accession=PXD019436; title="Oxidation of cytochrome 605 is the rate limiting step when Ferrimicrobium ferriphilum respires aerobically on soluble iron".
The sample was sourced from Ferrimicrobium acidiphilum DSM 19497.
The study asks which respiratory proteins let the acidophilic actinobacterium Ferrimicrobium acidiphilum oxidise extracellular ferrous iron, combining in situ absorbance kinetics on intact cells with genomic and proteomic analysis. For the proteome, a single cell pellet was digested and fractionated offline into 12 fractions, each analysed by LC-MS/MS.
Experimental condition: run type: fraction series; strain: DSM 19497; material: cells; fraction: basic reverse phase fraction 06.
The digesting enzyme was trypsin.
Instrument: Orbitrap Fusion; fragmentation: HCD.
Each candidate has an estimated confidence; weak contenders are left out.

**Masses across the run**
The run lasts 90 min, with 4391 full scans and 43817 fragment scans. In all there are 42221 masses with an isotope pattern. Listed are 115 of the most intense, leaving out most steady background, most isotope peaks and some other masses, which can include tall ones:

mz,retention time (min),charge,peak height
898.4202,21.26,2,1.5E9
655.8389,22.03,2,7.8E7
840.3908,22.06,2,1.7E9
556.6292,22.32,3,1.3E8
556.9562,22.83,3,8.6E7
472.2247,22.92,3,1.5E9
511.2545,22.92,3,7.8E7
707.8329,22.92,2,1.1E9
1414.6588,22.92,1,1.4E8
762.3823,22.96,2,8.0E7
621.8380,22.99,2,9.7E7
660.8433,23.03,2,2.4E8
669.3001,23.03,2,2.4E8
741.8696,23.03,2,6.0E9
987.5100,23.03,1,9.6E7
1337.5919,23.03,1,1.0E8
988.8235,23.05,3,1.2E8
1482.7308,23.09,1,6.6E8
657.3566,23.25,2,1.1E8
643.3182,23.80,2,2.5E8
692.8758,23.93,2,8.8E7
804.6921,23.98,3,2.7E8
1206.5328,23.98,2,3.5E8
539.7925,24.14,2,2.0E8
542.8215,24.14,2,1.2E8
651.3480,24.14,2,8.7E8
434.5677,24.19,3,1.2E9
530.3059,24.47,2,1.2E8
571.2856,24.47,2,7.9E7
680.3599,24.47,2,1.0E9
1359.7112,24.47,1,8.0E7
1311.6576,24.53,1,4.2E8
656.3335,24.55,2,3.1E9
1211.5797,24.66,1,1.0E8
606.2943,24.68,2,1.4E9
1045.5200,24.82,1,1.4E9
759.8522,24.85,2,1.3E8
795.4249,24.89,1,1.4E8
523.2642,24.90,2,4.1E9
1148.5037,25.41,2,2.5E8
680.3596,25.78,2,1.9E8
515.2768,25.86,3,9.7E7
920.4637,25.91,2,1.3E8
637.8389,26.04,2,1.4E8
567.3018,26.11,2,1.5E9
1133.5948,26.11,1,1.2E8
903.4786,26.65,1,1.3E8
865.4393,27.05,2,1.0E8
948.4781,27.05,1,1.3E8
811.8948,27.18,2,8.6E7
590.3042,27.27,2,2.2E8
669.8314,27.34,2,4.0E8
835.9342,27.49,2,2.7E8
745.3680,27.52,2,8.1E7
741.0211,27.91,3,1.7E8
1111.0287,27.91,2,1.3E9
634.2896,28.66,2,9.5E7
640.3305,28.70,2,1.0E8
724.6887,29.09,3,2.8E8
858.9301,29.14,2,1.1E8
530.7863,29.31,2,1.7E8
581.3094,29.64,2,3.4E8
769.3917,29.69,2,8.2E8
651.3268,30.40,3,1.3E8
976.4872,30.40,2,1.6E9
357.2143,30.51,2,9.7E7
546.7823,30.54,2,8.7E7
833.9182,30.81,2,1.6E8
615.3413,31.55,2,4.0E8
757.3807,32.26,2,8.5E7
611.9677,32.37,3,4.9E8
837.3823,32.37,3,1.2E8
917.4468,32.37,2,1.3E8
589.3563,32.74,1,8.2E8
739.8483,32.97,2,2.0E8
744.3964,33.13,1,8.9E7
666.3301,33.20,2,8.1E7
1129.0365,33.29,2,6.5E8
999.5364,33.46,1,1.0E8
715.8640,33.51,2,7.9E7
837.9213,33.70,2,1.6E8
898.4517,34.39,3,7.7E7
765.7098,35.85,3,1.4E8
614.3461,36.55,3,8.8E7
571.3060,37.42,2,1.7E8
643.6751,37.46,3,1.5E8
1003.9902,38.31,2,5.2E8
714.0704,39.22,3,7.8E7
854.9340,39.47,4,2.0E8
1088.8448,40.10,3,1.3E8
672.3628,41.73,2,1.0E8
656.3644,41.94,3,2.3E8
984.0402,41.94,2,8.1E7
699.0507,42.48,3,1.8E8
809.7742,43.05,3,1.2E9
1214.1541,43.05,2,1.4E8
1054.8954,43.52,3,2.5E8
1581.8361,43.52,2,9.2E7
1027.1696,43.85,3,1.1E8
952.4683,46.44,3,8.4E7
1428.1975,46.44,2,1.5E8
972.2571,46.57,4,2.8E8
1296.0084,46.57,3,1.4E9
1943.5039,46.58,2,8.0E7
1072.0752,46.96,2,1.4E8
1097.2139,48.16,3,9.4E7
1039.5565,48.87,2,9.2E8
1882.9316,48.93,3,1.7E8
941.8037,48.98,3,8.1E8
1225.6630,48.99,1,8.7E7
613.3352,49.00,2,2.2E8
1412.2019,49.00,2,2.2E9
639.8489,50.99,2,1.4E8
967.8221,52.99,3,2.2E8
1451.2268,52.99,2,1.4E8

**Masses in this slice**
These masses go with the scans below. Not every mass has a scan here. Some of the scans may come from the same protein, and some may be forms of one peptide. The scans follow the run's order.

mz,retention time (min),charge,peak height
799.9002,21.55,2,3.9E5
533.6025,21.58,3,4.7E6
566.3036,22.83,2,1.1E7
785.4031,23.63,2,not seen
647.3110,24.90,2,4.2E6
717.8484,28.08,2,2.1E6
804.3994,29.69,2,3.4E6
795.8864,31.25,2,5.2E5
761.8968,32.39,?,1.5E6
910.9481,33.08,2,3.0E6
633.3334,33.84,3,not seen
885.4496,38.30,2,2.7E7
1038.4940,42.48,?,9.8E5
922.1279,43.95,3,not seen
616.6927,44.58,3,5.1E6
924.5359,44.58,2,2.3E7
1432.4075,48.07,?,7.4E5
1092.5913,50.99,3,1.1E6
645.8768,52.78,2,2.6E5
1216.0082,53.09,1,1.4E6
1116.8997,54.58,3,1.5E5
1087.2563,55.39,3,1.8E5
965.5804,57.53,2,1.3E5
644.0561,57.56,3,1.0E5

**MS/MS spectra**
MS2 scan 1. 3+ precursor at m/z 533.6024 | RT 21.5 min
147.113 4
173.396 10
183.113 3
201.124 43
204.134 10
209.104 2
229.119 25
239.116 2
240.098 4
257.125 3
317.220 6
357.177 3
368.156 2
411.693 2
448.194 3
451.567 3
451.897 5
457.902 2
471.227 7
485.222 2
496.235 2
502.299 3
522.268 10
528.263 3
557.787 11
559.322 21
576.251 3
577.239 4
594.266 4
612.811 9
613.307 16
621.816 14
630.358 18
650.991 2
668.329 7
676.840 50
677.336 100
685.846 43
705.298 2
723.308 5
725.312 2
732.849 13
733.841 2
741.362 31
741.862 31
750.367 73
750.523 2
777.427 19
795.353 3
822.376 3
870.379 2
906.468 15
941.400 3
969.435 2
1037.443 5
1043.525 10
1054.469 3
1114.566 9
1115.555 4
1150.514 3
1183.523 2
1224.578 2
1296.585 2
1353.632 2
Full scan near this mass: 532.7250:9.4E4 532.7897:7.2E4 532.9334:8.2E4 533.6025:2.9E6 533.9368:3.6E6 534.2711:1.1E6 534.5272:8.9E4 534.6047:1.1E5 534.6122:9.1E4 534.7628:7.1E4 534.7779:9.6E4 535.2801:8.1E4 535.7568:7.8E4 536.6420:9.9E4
Explained peaks:
147.113,y1
204.134,y2
317.220,y3
502.299,y5
559.322,y6
630.358,y7
777.427,y8
906.468,y9
1043.525,y10
522.268,y10^2
1114.566,y11
557.787,y11^2
621.816,y12^2
685.846,y13^2
750.367,y14^2
229.119,b2
357.177,b3
822.376,b7
411.693,b7^2
969.435,b8
485.222,b8^2
612.811,y12-H2O^2
613.307,y12-NH3^2
676.840,y13-H2O^2
677.336,y13-NH3^2
741.362,y14-H2O^2
201.124,a2
209.104,int AH
257.125,int QQ
741.862,y14-H2O^2 M+1
Putative peptide: VEQQAHEFAGGQLGK
Match probability: 99%
From: 3-hydroxybutyryl-CoA dehydrogenase (fadB21, A0A0D8FYK9)

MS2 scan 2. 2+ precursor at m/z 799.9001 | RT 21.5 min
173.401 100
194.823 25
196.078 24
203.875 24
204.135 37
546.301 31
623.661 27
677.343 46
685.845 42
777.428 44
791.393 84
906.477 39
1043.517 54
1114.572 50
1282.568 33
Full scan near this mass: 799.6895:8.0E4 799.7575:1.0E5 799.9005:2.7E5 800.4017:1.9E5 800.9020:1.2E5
Same neutral mass as scan 1, at another charge and at about the same time. Recurring here: scan 1's y2, y8, y9, y10, y11 and y13^2.
Explained peaks:
204.135,y2
777.428,y8
906.477,y9
1043.517,y10
1114.572,y11
685.845,y13^2
1282.568,b12
677.343,y13-NH3^2
791.393,precursor-NH3^2
Putative peptide: VEQQAHEFAGGQLGK
Match probability: 99%
From: 3-hydroxybutyryl-CoA dehydrogenase (fadB21, A0A0D8FYK9)

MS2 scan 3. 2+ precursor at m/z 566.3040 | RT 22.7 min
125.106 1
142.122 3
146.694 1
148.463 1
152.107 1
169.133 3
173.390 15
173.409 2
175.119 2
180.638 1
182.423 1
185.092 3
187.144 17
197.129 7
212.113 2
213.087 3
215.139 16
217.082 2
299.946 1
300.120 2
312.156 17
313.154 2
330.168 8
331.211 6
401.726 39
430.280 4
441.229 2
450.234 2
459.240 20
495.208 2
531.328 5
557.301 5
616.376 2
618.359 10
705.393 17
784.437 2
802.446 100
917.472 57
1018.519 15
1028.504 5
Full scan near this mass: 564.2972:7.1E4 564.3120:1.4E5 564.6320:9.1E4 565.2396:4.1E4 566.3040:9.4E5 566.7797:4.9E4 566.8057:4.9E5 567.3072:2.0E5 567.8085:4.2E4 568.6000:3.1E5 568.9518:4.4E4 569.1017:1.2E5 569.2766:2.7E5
Explained peaks:
175.119,y1
331.211,y3
430.280,y4
531.328,y5
618.359,y6
705.393,y7
802.446,y8
401.726,y8^2
917.472,y9
459.240,y9^2
1018.519,y10
215.139,b2
330.168,b3
784.437,y8-H2O
450.234,y9-H2O^2
197.129,b2-H2O
312.156,b3-H2O
187.144,a2
557.301,precursor-H2O^2
185.092,int PS
213.087,int DP
217.082,int TD
300.120,int DPS
Putative peptide: LTDPSSTVGVR
Match probability: 99%
From: Cell shape-determining protein MreC (mreC, A0A0D8FXX3)

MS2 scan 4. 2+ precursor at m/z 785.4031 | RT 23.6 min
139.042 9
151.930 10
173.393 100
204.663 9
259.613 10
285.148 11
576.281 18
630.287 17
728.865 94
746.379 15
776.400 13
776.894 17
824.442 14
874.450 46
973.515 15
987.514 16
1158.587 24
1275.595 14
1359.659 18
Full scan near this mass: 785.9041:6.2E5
Explained peaks:
576.281,y6
746.379,y8
874.450,y10
973.515,y11
1158.587,y13
1359.659,y15
728.865,y16^2
824.442,b9
776.400,precursor-H2O^2
776.894,precursor-NH3^2
Putative peptide: IPNSGQVGAAVGQ[+0.9840]GTGR
Match probability: 80%
Competing matches: another sequence or form 20%
From: Cell shape-determining protein MreC (mreC, A0A0D8FXX3), if the peptide is right

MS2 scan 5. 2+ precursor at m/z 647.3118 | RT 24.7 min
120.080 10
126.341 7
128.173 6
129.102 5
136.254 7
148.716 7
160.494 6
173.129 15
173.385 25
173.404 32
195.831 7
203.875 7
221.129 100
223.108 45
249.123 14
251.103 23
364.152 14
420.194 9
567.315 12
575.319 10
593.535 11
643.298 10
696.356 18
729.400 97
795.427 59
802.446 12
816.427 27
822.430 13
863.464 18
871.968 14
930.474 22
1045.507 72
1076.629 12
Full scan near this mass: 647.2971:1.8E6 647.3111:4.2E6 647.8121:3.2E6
Explained peaks:
575.319,y5
729.400,y7
816.427,y8
930.474,y9
1045.507,y10
249.123,b2
364.152,b3
129.102,y1-H2O
221.129,a2
120.080,imm(F)
Putative peptide: TFDNSPGPVTMK
Match probability: 90%
From: Branched-chain-amino-acid aminotransferase (ilvE1, A0A0D8FYM5)

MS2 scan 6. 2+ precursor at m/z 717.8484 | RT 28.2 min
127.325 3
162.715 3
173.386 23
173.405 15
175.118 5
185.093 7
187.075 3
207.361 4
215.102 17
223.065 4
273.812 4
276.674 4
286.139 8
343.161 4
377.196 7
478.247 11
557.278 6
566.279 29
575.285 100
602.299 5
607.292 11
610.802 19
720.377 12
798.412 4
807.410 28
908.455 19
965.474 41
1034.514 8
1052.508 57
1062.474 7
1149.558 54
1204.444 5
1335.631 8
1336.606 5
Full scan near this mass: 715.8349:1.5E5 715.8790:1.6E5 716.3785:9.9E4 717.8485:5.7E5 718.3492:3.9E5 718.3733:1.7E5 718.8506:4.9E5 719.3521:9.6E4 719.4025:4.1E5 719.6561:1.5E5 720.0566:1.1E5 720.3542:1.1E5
Explained peaks:
175.118,y1
377.196,y3
478.247,y4
607.292,y5
720.377,y6
807.410,y7
908.455,y8
965.474,y9
1052.508,y10
1149.558,y11
575.285,y11^2
610.802,y12^2
1335.631,y13
215.102,b2
286.139,b3
1034.514,y10-H2O
566.279,y11-H2O^2
602.299,y12-NH3^2
185.093,int PS
343.161,int PSGT
Putative peptide: VDAPSGTSLETAMR
Match probability: 99%
From: 4-hydroxy-tetrahydrodipicolinate reductase (dapB, A0A0D8FWD4)

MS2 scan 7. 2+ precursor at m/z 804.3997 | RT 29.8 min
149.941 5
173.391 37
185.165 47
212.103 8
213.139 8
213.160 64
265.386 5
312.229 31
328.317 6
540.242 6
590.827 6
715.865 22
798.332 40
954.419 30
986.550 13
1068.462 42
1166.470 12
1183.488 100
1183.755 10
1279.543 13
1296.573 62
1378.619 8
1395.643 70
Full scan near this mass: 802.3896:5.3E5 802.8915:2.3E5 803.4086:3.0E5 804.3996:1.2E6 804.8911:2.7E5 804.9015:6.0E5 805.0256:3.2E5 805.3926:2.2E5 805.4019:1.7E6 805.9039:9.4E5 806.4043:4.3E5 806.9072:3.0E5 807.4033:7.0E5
Explained peaks:
540.242,y4
798.332,y6
954.419,y8
1068.462,y9
1183.488,y10
1296.573,y11
1395.643,y12
213.160,b2
312.229,b3
1166.470,y10-NH3
1279.543,y11-NH3
1378.619,y12-NH3
185.165,a2
Putative peptide: IVVIDNGVEESYDR
Match probability: 99%
From: N-acetylglucosaminyl-diphospho-decaprenol L-rhamnosyltransferase (wbbL2, A0A0D8FXV2)

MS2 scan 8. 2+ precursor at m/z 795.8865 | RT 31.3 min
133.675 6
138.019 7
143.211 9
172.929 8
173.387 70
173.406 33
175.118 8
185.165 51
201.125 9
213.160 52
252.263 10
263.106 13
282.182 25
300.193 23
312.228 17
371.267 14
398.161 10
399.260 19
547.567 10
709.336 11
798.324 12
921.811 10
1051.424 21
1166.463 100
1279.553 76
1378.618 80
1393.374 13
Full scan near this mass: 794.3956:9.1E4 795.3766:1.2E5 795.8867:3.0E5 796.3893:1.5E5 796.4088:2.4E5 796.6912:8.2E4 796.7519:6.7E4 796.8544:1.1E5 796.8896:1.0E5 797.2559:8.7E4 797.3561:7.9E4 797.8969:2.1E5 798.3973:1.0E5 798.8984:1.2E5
Explained peaks:
175.118,y1
798.324,y6
1051.424,y9
1166.463,y10
1279.553,y11
1378.618,y12
213.160,b2
312.228,b3
185.165,a2
Putative peptide: IVVIDN[-17.0265]GVEESYDR
Match probability: 40%
Competing matches: another sequence or form 60%
From: N-acetylglucosaminyl-diphospho-decaprenol L-rhamnosyltransferase (wbbL2, A0A0D8FXV2), if the peptide is right

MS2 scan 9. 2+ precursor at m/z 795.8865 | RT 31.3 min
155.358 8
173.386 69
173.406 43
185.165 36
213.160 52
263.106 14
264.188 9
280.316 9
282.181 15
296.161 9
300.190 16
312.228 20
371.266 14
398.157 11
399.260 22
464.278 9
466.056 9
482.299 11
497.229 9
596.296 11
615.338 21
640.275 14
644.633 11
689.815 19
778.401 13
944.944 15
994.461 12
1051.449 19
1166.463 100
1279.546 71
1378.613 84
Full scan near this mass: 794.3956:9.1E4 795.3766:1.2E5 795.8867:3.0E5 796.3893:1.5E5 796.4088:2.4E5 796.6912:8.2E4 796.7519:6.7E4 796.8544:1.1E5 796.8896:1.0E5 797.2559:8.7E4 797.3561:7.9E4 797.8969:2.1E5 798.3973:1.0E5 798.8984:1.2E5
Explained peaks:
1166.463,y10
1279.546,y11
640.275,y11^2
1378.613,y12
689.815,y12^2
213.160,b2
312.228,b3
185.165,a2
Putative peptide: IVVIDN[-17.0265]GVEESYDR
Match probability: 35%
Competing matches: another sequence or form 65%
From: N-acetylglucosaminyl-diphospho-decaprenol L-rhamnosyltransferase (wbbL2, A0A0D8FXV2), if the peptide is right

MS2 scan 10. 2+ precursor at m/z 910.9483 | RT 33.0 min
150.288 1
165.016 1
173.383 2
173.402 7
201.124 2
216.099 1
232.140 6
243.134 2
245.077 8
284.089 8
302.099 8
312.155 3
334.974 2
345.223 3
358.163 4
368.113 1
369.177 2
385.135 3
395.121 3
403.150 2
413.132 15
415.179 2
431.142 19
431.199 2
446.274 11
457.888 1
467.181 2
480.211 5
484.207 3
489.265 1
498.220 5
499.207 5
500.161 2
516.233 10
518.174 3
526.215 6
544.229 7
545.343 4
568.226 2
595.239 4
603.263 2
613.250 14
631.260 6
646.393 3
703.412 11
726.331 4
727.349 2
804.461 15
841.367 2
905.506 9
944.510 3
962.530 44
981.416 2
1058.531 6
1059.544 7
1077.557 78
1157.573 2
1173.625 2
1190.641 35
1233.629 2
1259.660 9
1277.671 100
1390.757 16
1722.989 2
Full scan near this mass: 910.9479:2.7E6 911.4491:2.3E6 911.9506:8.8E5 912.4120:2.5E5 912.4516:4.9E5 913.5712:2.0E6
Explained peaks:
232.140,y2
345.223,y3
446.274,y4
545.343,y5
646.393,y6
703.412,y7
804.461,y8
905.506,y9
962.530,y10
1077.557,y11
1190.641,y12
1277.671,y13
1390.757,y14
302.099,b3
431.142,b4
544.229,b5
631.260,b6
944.510,y10-H2O
1059.544,y11-H2O
1173.625,y12-NH3
1259.660,y13-H2O
284.089,b3-H2O
413.132,b4-H2O
526.215,b5-H2O
613.250,b6-H2O
726.331,b7-H2O
841.367,b8-H2O
403.150,a4
516.233,a5
603.263,a6
201.124,int IS
243.134,int EI
245.077,int DE
358.163,int DEI
Putative peptide: EGDEISIDGTTGTVTLGR
Match probability: 99%
From: Pyruvate, phosphate dikinase (ppdK, A0A0D8FS54)

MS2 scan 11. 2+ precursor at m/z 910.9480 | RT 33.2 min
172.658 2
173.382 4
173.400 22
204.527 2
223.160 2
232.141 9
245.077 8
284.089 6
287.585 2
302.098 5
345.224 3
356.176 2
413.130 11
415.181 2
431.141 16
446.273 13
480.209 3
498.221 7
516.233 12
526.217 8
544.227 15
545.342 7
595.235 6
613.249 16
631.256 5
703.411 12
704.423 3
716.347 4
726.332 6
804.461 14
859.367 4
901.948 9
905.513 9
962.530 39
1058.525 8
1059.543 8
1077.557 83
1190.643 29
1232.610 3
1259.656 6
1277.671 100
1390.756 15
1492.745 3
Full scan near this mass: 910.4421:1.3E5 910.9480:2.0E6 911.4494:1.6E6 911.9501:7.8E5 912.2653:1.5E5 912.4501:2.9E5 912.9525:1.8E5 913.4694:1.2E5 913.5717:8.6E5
Same precursor as scan 10 and at about the same time. Shared peaks include scan 10's y7, y8, y9, y10, y11, y12, y13 and y14.
Explained peaks:
232.141,y2
345.224,y3
446.273,y4
545.342,y5
703.411,y7
804.461,y8
905.513,y9
962.530,y10
1077.557,y11
1190.643,y12
1277.671,y13
1390.756,y14
302.098,b3
431.141,b4
544.227,b5
631.256,b6
859.367,b8
1059.543,y11-H2O
1259.656,y13-H2O
284.089,b3-H2O
413.130,b4-H2O
526.217,b5-H2O
613.249,b6-H2O
726.332,b7-H2O
516.233,a5
901.948,precursor-H2O^2
245.077,int DE
415.181,int GDEI
Putative peptide: EGDEISIDGTTGTVTLGR
Match probability: 99%
From: Pyruvate, phosphate dikinase (ppdK, A0A0D8FS54)

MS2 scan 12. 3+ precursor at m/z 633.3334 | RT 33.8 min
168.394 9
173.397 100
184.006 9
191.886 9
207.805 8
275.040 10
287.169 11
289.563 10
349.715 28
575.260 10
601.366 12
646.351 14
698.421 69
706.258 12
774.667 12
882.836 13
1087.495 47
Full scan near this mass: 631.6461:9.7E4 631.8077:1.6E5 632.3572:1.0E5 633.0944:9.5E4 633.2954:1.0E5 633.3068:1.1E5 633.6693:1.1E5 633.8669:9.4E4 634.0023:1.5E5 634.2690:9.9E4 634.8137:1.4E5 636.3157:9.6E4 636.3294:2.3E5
Explained peaks:
601.366,y5
698.421,y6
349.715,y6^2
1087.495,b11
Putative peptide: KELAGVDSDGDIPAELLR
Match probability: 60%
Competing matches: another sequence or form 40%
From: Pyruvate, phosphate dikinase (ppdK, A0A0D8FS54), if the peptide is right

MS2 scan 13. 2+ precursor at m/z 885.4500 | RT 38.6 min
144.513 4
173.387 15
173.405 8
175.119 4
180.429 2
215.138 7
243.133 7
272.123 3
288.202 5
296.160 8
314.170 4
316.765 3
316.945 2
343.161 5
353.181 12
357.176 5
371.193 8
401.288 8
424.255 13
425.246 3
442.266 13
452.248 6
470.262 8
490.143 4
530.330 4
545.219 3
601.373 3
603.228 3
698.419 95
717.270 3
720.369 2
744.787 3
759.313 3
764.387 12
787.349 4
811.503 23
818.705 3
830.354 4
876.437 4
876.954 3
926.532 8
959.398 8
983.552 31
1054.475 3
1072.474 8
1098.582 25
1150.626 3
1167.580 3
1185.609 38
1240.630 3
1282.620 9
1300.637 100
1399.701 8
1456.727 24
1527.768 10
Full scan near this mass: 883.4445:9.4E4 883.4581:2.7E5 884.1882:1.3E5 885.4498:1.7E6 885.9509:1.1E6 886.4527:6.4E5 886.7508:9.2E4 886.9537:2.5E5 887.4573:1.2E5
Explained peaks:
175.119,y1
288.202,y2
401.288,y3
530.330,y4
601.373,y5
698.419,y6
811.503,y7
926.532,y8
983.552,y9
1098.582,y10
1185.609,y11
1300.637,y12
1399.701,y13
1456.727,y14
1527.768,y15
764.387,y15^2
243.133,b2
314.170,b3
371.193,b4
470.262,b5
787.349,b8
959.398,b10
1072.474,b11
1282.620,y12-H2O
296.160,b3-H2O
353.181,b4-H2O
452.248,b5-H2O
1054.475,b11-H2O
215.138,a2
442.266,a5
876.437,precursor-H2O^2
272.123,int GVD
343.161,int AGVD
Putative peptide: ELAGVDSDGDIPAELLR
Match probability: 99%
From: Pyruvate, phosphate dikinase (ppdK, A0A0D8FS54)

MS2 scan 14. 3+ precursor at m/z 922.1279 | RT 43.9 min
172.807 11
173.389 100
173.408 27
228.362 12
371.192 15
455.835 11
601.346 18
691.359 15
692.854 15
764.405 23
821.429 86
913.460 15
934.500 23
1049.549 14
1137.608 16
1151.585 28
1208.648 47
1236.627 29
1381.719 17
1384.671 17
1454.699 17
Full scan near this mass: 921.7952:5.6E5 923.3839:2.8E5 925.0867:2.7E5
Explained peaks:
601.346,y6
764.405,y7
821.429,y8
934.500,y9
1236.627,y12
1454.699,y14
1151.585,y22^2
913.460,b9-H2O
371.192,int GDVV
Putative peptide: TSC[+57.0215]IGDVVVHQLAFGMNLGYGAAINR at M+1
Match probability: 90%
From: N-acetylglucosaminyl-diphospho-decaprenol L-rhamnosyltransferase (wbbL2, A0A0D8FXV2)

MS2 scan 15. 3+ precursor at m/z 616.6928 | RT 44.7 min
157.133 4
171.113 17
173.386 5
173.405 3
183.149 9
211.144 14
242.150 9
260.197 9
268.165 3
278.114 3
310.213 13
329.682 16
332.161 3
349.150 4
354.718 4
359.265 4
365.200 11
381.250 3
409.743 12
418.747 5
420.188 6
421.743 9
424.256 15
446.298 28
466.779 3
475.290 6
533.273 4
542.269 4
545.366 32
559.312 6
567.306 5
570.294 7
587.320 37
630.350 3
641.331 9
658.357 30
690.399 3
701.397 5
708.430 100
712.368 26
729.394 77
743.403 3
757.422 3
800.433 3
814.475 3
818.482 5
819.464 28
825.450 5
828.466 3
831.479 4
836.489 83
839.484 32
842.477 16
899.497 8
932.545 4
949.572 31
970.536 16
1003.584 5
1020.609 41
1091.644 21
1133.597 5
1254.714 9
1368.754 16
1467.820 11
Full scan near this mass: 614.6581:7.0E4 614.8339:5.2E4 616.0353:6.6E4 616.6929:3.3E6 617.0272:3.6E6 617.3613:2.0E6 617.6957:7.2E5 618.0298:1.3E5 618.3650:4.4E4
Explained peaks:
260.197,y2
359.265,y3
446.298,y4
545.366,y5
708.430,y6
354.718,y6^2
836.489,y7
418.747,y7^2
949.572,y8
475.290,y8^2
1020.609,y9
1091.644,y10
1254.714,y11
1368.754,y12
1467.820,y13
839.484,y15^2
171.113,b2
268.165,b3
381.250,b4
757.422,b7
828.466,b8
899.497,b9
818.482,y7-H2O
819.464,y7-NH3
409.743,y7-H2O^2
932.545,y8-NH3
466.779,y8-NH3^2
1003.584,y9-NH3
183.149,int PL-CO
211.144,int PL
242.150,int LQ
278.114,int NY
310.213,int VPL
349.150,int NYA
420.188,int NYAA
424.256,int PLVN
587.320,int PLVNY
658.357,int PLVNYA
Putative peptide: AVPLVNYAALQYVSVLK
Match probability: 99%
From: Cell shape-determining protein MreC (mreC, A0A0D8FXX3)

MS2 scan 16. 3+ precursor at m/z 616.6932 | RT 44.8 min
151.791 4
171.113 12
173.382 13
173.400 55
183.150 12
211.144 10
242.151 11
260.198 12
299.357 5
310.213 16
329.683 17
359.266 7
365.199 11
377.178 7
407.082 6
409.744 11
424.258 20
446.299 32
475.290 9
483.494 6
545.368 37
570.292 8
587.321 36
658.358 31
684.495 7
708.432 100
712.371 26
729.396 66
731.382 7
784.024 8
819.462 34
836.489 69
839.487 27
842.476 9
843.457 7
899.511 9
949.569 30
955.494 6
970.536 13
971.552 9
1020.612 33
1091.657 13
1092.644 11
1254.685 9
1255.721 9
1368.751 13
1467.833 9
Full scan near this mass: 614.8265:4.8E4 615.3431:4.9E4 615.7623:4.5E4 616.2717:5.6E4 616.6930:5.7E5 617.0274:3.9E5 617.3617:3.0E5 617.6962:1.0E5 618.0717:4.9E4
Same precursor as scan 15 and at about the same time. Shared peaks include scan 15's y7, y8, y8^2, y9, y10, y12, y13 and y15^2.
Explained peaks:
260.198,y2
359.266,y3
446.299,y4
545.368,y5
708.432,y6
836.489,y7
949.569,y8
475.290,y8^2
1020.612,y9
1091.657,y10
1368.751,y12
1467.833,y13
839.487,y15^2
171.113,b2
899.511,b9
819.462,y7-NH3
409.744,y7-H2O^2
183.150,int PL-CO
211.144,int PL
242.151,int LQ
310.213,int VPL
424.258,int PLVN
587.321,int PLVNY
658.358,int PLVNYA
Putative peptide: AVPLVNYAALQYVSVLK
Match probability: 99%
From: Cell shape-determining protein MreC (mreC, A0A0D8FXX3)

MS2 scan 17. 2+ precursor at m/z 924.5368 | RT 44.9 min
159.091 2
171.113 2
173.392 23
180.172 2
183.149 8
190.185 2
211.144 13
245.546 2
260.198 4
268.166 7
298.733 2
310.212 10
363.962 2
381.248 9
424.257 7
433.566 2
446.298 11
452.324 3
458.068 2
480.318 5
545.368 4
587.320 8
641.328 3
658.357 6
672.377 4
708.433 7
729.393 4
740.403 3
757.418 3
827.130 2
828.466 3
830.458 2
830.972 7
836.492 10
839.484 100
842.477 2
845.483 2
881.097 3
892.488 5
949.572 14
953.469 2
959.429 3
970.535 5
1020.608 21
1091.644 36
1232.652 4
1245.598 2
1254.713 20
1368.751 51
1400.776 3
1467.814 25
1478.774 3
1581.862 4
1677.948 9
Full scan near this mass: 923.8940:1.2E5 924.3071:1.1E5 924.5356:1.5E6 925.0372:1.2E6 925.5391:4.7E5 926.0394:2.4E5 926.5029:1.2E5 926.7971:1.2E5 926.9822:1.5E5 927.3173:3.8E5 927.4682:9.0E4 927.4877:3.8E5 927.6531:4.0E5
The same neutral mass as scan 16, in a different charge state and at about the same time. Recurring here: scan 16's y6, y7, y8, y9, y10, y12, y13 and y15^2.
Explained peaks:
260.198,y2
446.298,y4
545.368,y5
708.433,y6
836.492,y7
949.572,y8
1020.608,y9
1091.644,y10
1254.713,y11
1368.751,y12
1467.814,y13
1677.948,y15
839.484,y15^2
171.113,b2
268.166,b3
381.248,b4
480.318,b5
757.418,b7
828.466,b8
830.972,y15-NH3^2
740.403,b7-NH3
452.324,a5
183.149,int PL-CO
211.144,int PL
310.212,int VPL
424.257,int PLVN
587.320,int PLVNY
658.357,int PLVNYA
Putative peptide: AVPLVNYAALQYVSVLK
Match probability: 99%
From: Cell shape-determining protein MreC (mreC, A0A0D8FXX3)

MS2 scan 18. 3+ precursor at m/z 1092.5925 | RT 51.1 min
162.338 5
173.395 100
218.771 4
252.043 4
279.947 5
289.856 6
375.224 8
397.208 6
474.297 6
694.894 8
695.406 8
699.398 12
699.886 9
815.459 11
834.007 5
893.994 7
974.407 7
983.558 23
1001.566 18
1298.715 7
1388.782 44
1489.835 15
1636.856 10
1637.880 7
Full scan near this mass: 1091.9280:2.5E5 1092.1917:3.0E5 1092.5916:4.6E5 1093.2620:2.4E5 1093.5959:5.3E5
Explained peaks:
375.224,y3
474.297,y4
1388.782,y12
694.894,y12^2
1489.835,y13
1636.856,y14
815.459,b8
1001.566,b10
1298.715,b13
983.558,b10-H2O
1637.880,precursor^2
397.208,int VPAE
Putative peptide: LPFATTLASVPAEVIQM[+15.9949]TPTNLQLTFVIDK at M+1
Match probability: 90%
From: Cell shape-determining protein MreC (mreC, A0A0D8FXX3)

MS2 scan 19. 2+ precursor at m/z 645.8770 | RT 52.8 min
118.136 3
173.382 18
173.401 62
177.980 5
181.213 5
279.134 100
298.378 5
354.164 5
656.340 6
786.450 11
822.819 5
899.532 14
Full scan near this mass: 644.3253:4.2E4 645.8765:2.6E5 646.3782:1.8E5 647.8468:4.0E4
Explained peaks:
279.134,y2
786.450,b8
899.532,b9
656.340,b7-NH3
Putative peptide: AGFIVNALLIPY
Match probability: 90%
From: 3-hydroxybutyryl-CoA dehydrogenase (fadB21, A0A0D8FYK9)

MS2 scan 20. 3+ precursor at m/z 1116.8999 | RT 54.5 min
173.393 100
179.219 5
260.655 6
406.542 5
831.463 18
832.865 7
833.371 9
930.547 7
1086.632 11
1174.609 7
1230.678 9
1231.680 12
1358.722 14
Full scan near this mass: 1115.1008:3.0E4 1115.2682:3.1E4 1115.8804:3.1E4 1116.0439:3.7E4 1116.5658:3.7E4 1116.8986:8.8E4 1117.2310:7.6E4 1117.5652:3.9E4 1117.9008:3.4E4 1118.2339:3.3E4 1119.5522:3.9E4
Explained peaks:
831.463,y7
1086.632,y10
1230.678,y12
1358.722,y14
1231.680,y12 M+1
Putative peptide: GPYGAFTWTEEDGGPVLLVGAGSGVVPLMAMIR at M+1
Match probability: 60%
Competing matches: another sequence or form 40%
From: 1,2-phenylacetyl-CoA epoxidase, subunit E (paaE, A0A0D8FXB6), if the peptide is right

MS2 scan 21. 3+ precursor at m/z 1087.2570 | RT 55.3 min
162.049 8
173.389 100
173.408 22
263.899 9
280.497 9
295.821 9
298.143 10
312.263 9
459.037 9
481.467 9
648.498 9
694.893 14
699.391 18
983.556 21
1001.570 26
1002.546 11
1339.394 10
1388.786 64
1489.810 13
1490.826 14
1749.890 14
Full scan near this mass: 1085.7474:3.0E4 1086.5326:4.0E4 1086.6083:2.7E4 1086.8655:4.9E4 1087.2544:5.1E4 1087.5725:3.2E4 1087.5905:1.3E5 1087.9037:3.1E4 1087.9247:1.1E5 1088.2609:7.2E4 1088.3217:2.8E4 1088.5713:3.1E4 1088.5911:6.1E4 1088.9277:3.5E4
Explained peaks:
1388.786,y12
694.893,y12^2
1489.810,y13
1749.890,y15
1001.570,b10
983.556,b10-H2O
Putative peptide: LPFATTLASVPAEVIQ[+0.9840]MTPTNLQLTFVIDK
Match probability: 55%
Competing matches: another sequence or form 45%
From: Cell shape-determining protein MreC (mreC, A0A0D8FXX3), if the peptide is right

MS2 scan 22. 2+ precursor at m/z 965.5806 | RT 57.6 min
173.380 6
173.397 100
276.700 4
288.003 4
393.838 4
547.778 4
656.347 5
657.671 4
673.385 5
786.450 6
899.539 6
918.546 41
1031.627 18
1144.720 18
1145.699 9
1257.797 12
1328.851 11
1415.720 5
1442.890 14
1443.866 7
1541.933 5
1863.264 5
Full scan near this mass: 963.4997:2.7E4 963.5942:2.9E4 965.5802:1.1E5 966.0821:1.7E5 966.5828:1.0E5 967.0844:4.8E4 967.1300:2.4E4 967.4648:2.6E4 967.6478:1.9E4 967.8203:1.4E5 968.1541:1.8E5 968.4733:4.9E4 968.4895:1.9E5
Against scan 19, this peptide measures about 639.41 Da heavier. The peaks in common include that scan's b8 and b9. Moved by the same mass: scan 19's y2 to 918.546 (y8 here).
Explained peaks:
918.546,y8
1031.627,y9
1144.720,y10
1257.797,y11
1328.851,y12
1442.890,y13
1541.933,y14
786.450,b8
899.539,b9
656.347,b7-NH3
Putative peptide: AGFIVNALLIPYLLSAVR
Match probability: 90%
From: 3-hydroxybutyryl-CoA dehydrogenase (fadB21, A0A0D8FYK9)

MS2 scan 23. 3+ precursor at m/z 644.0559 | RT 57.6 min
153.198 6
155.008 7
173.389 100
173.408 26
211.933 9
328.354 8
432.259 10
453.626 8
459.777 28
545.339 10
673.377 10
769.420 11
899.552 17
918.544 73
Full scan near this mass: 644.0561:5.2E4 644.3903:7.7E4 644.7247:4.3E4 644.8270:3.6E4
Explained peaks:
432.259,y4
545.339,y5
918.544,y8
459.777,y8^2
673.377,b7
899.552,b9
769.420,b8-NH3
Putative peptide: AGFIVNALLIPYLLSAVR
Match probability: 90%
From: 3-hydroxybutyryl-CoA dehydrogenase (fadB21, A0A0D8FYK9)

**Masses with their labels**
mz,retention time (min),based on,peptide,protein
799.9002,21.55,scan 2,VEQQAHEFAGGQLGK,fadB21
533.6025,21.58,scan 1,VEQQAHEFAGGQLGK,fadB21
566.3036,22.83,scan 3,LTDPSSTVGVR,mreC
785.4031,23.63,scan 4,IPNSGQVGAAVGQ[+0.9840]GTGR (uncertain),"mreC, if the peptide is right"
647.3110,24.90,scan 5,TFDNSPGPVTMK,ilvE1
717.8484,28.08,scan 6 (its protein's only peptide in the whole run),VDAPSGTSLETAMR,dapB (rests on one peptide)
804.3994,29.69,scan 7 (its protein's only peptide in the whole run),IVVIDNGVEESYDR,wbbL2 (rests on one peptide)
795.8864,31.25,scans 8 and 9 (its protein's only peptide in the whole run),IVVIDN[-17.0265]GVEESYDR (only a guess),"wbbL2, if the peptide is right (rests on one peptide)"
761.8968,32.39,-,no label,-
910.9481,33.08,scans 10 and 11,EGDEISIDGTTGTVTLGR,ppdK
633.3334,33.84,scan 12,KELAGVDSDGDIPAELLR (uncertain),"ppdK, if the peptide is right"
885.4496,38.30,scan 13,ELAGVDSDGDIPAELLR,ppdK
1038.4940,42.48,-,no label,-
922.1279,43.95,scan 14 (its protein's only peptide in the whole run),TSC[+57.0215]IGDVVVHQLAFGMNLGYGAAINR at M+1,wbbL2 (rests on one peptide)
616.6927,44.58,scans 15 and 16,AVPLVNYAALQYVSVLK,mreC
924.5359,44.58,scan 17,AVPLVNYAALQYVSVLK,mreC
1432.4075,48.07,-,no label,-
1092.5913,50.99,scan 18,LPFATTLASVPAEVIQM[+15.9949]TPTNLQLTFVIDK at M+1,mreC
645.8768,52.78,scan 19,AGFIVNALLIPY,fadB21
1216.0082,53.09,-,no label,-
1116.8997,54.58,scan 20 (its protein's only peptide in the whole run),GPYGAFTWTEEDGGPVLLVGAGSGVVPLMAMIR at M+1 (uncertain),"paaE, if the peptide is right (rests on one peptide)"
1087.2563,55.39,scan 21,LPFATTLASVPAEVIQ[+0.9840]MTPTNLQLTFVIDK (uncertain),"mreC, if the peptide is right"
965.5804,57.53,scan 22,AGFIVNALLIPYLLSAVR,fadB21
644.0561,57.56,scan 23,AGFIVNALLIPYLLSAVR,fadB21

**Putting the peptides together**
- Scans 1, 2, 19, 22 and 23: 3 peptides of 3-hydroxybutyryl-CoA dehydrogenase (fadB21, A0A0D8FYK9). These scans cover residues 163-177 and 186-203 of its 284 residues.
- Scans 3, 15, 16, 17 and 18: 3 peptides of Cell shape-determining protein MreC (mreC, A0A0D8FXX3). These scans cover residues 109-138, 173-183 and 254-270 of its 277 residues. Scans 4 and 21 may belong here too.
- Scans 7 and 14: 2 peptides of N-acetylglucosaminyl-diphospho-decaprenol L-rhamnosyltransferase (wbbL2, A0A0D8FXV2). These scans cover residues 32-71 of its 283 residues. Scans 8 and 9 may belong here too.
- Scans 10, 11 and 13: 2 peptides of Pyruvate, phosphate dikinase (ppdK, A0A0D8FS54). These scans cover residues 163-179 and 490-507 of its 873 residues. Scan 12 may belong here too.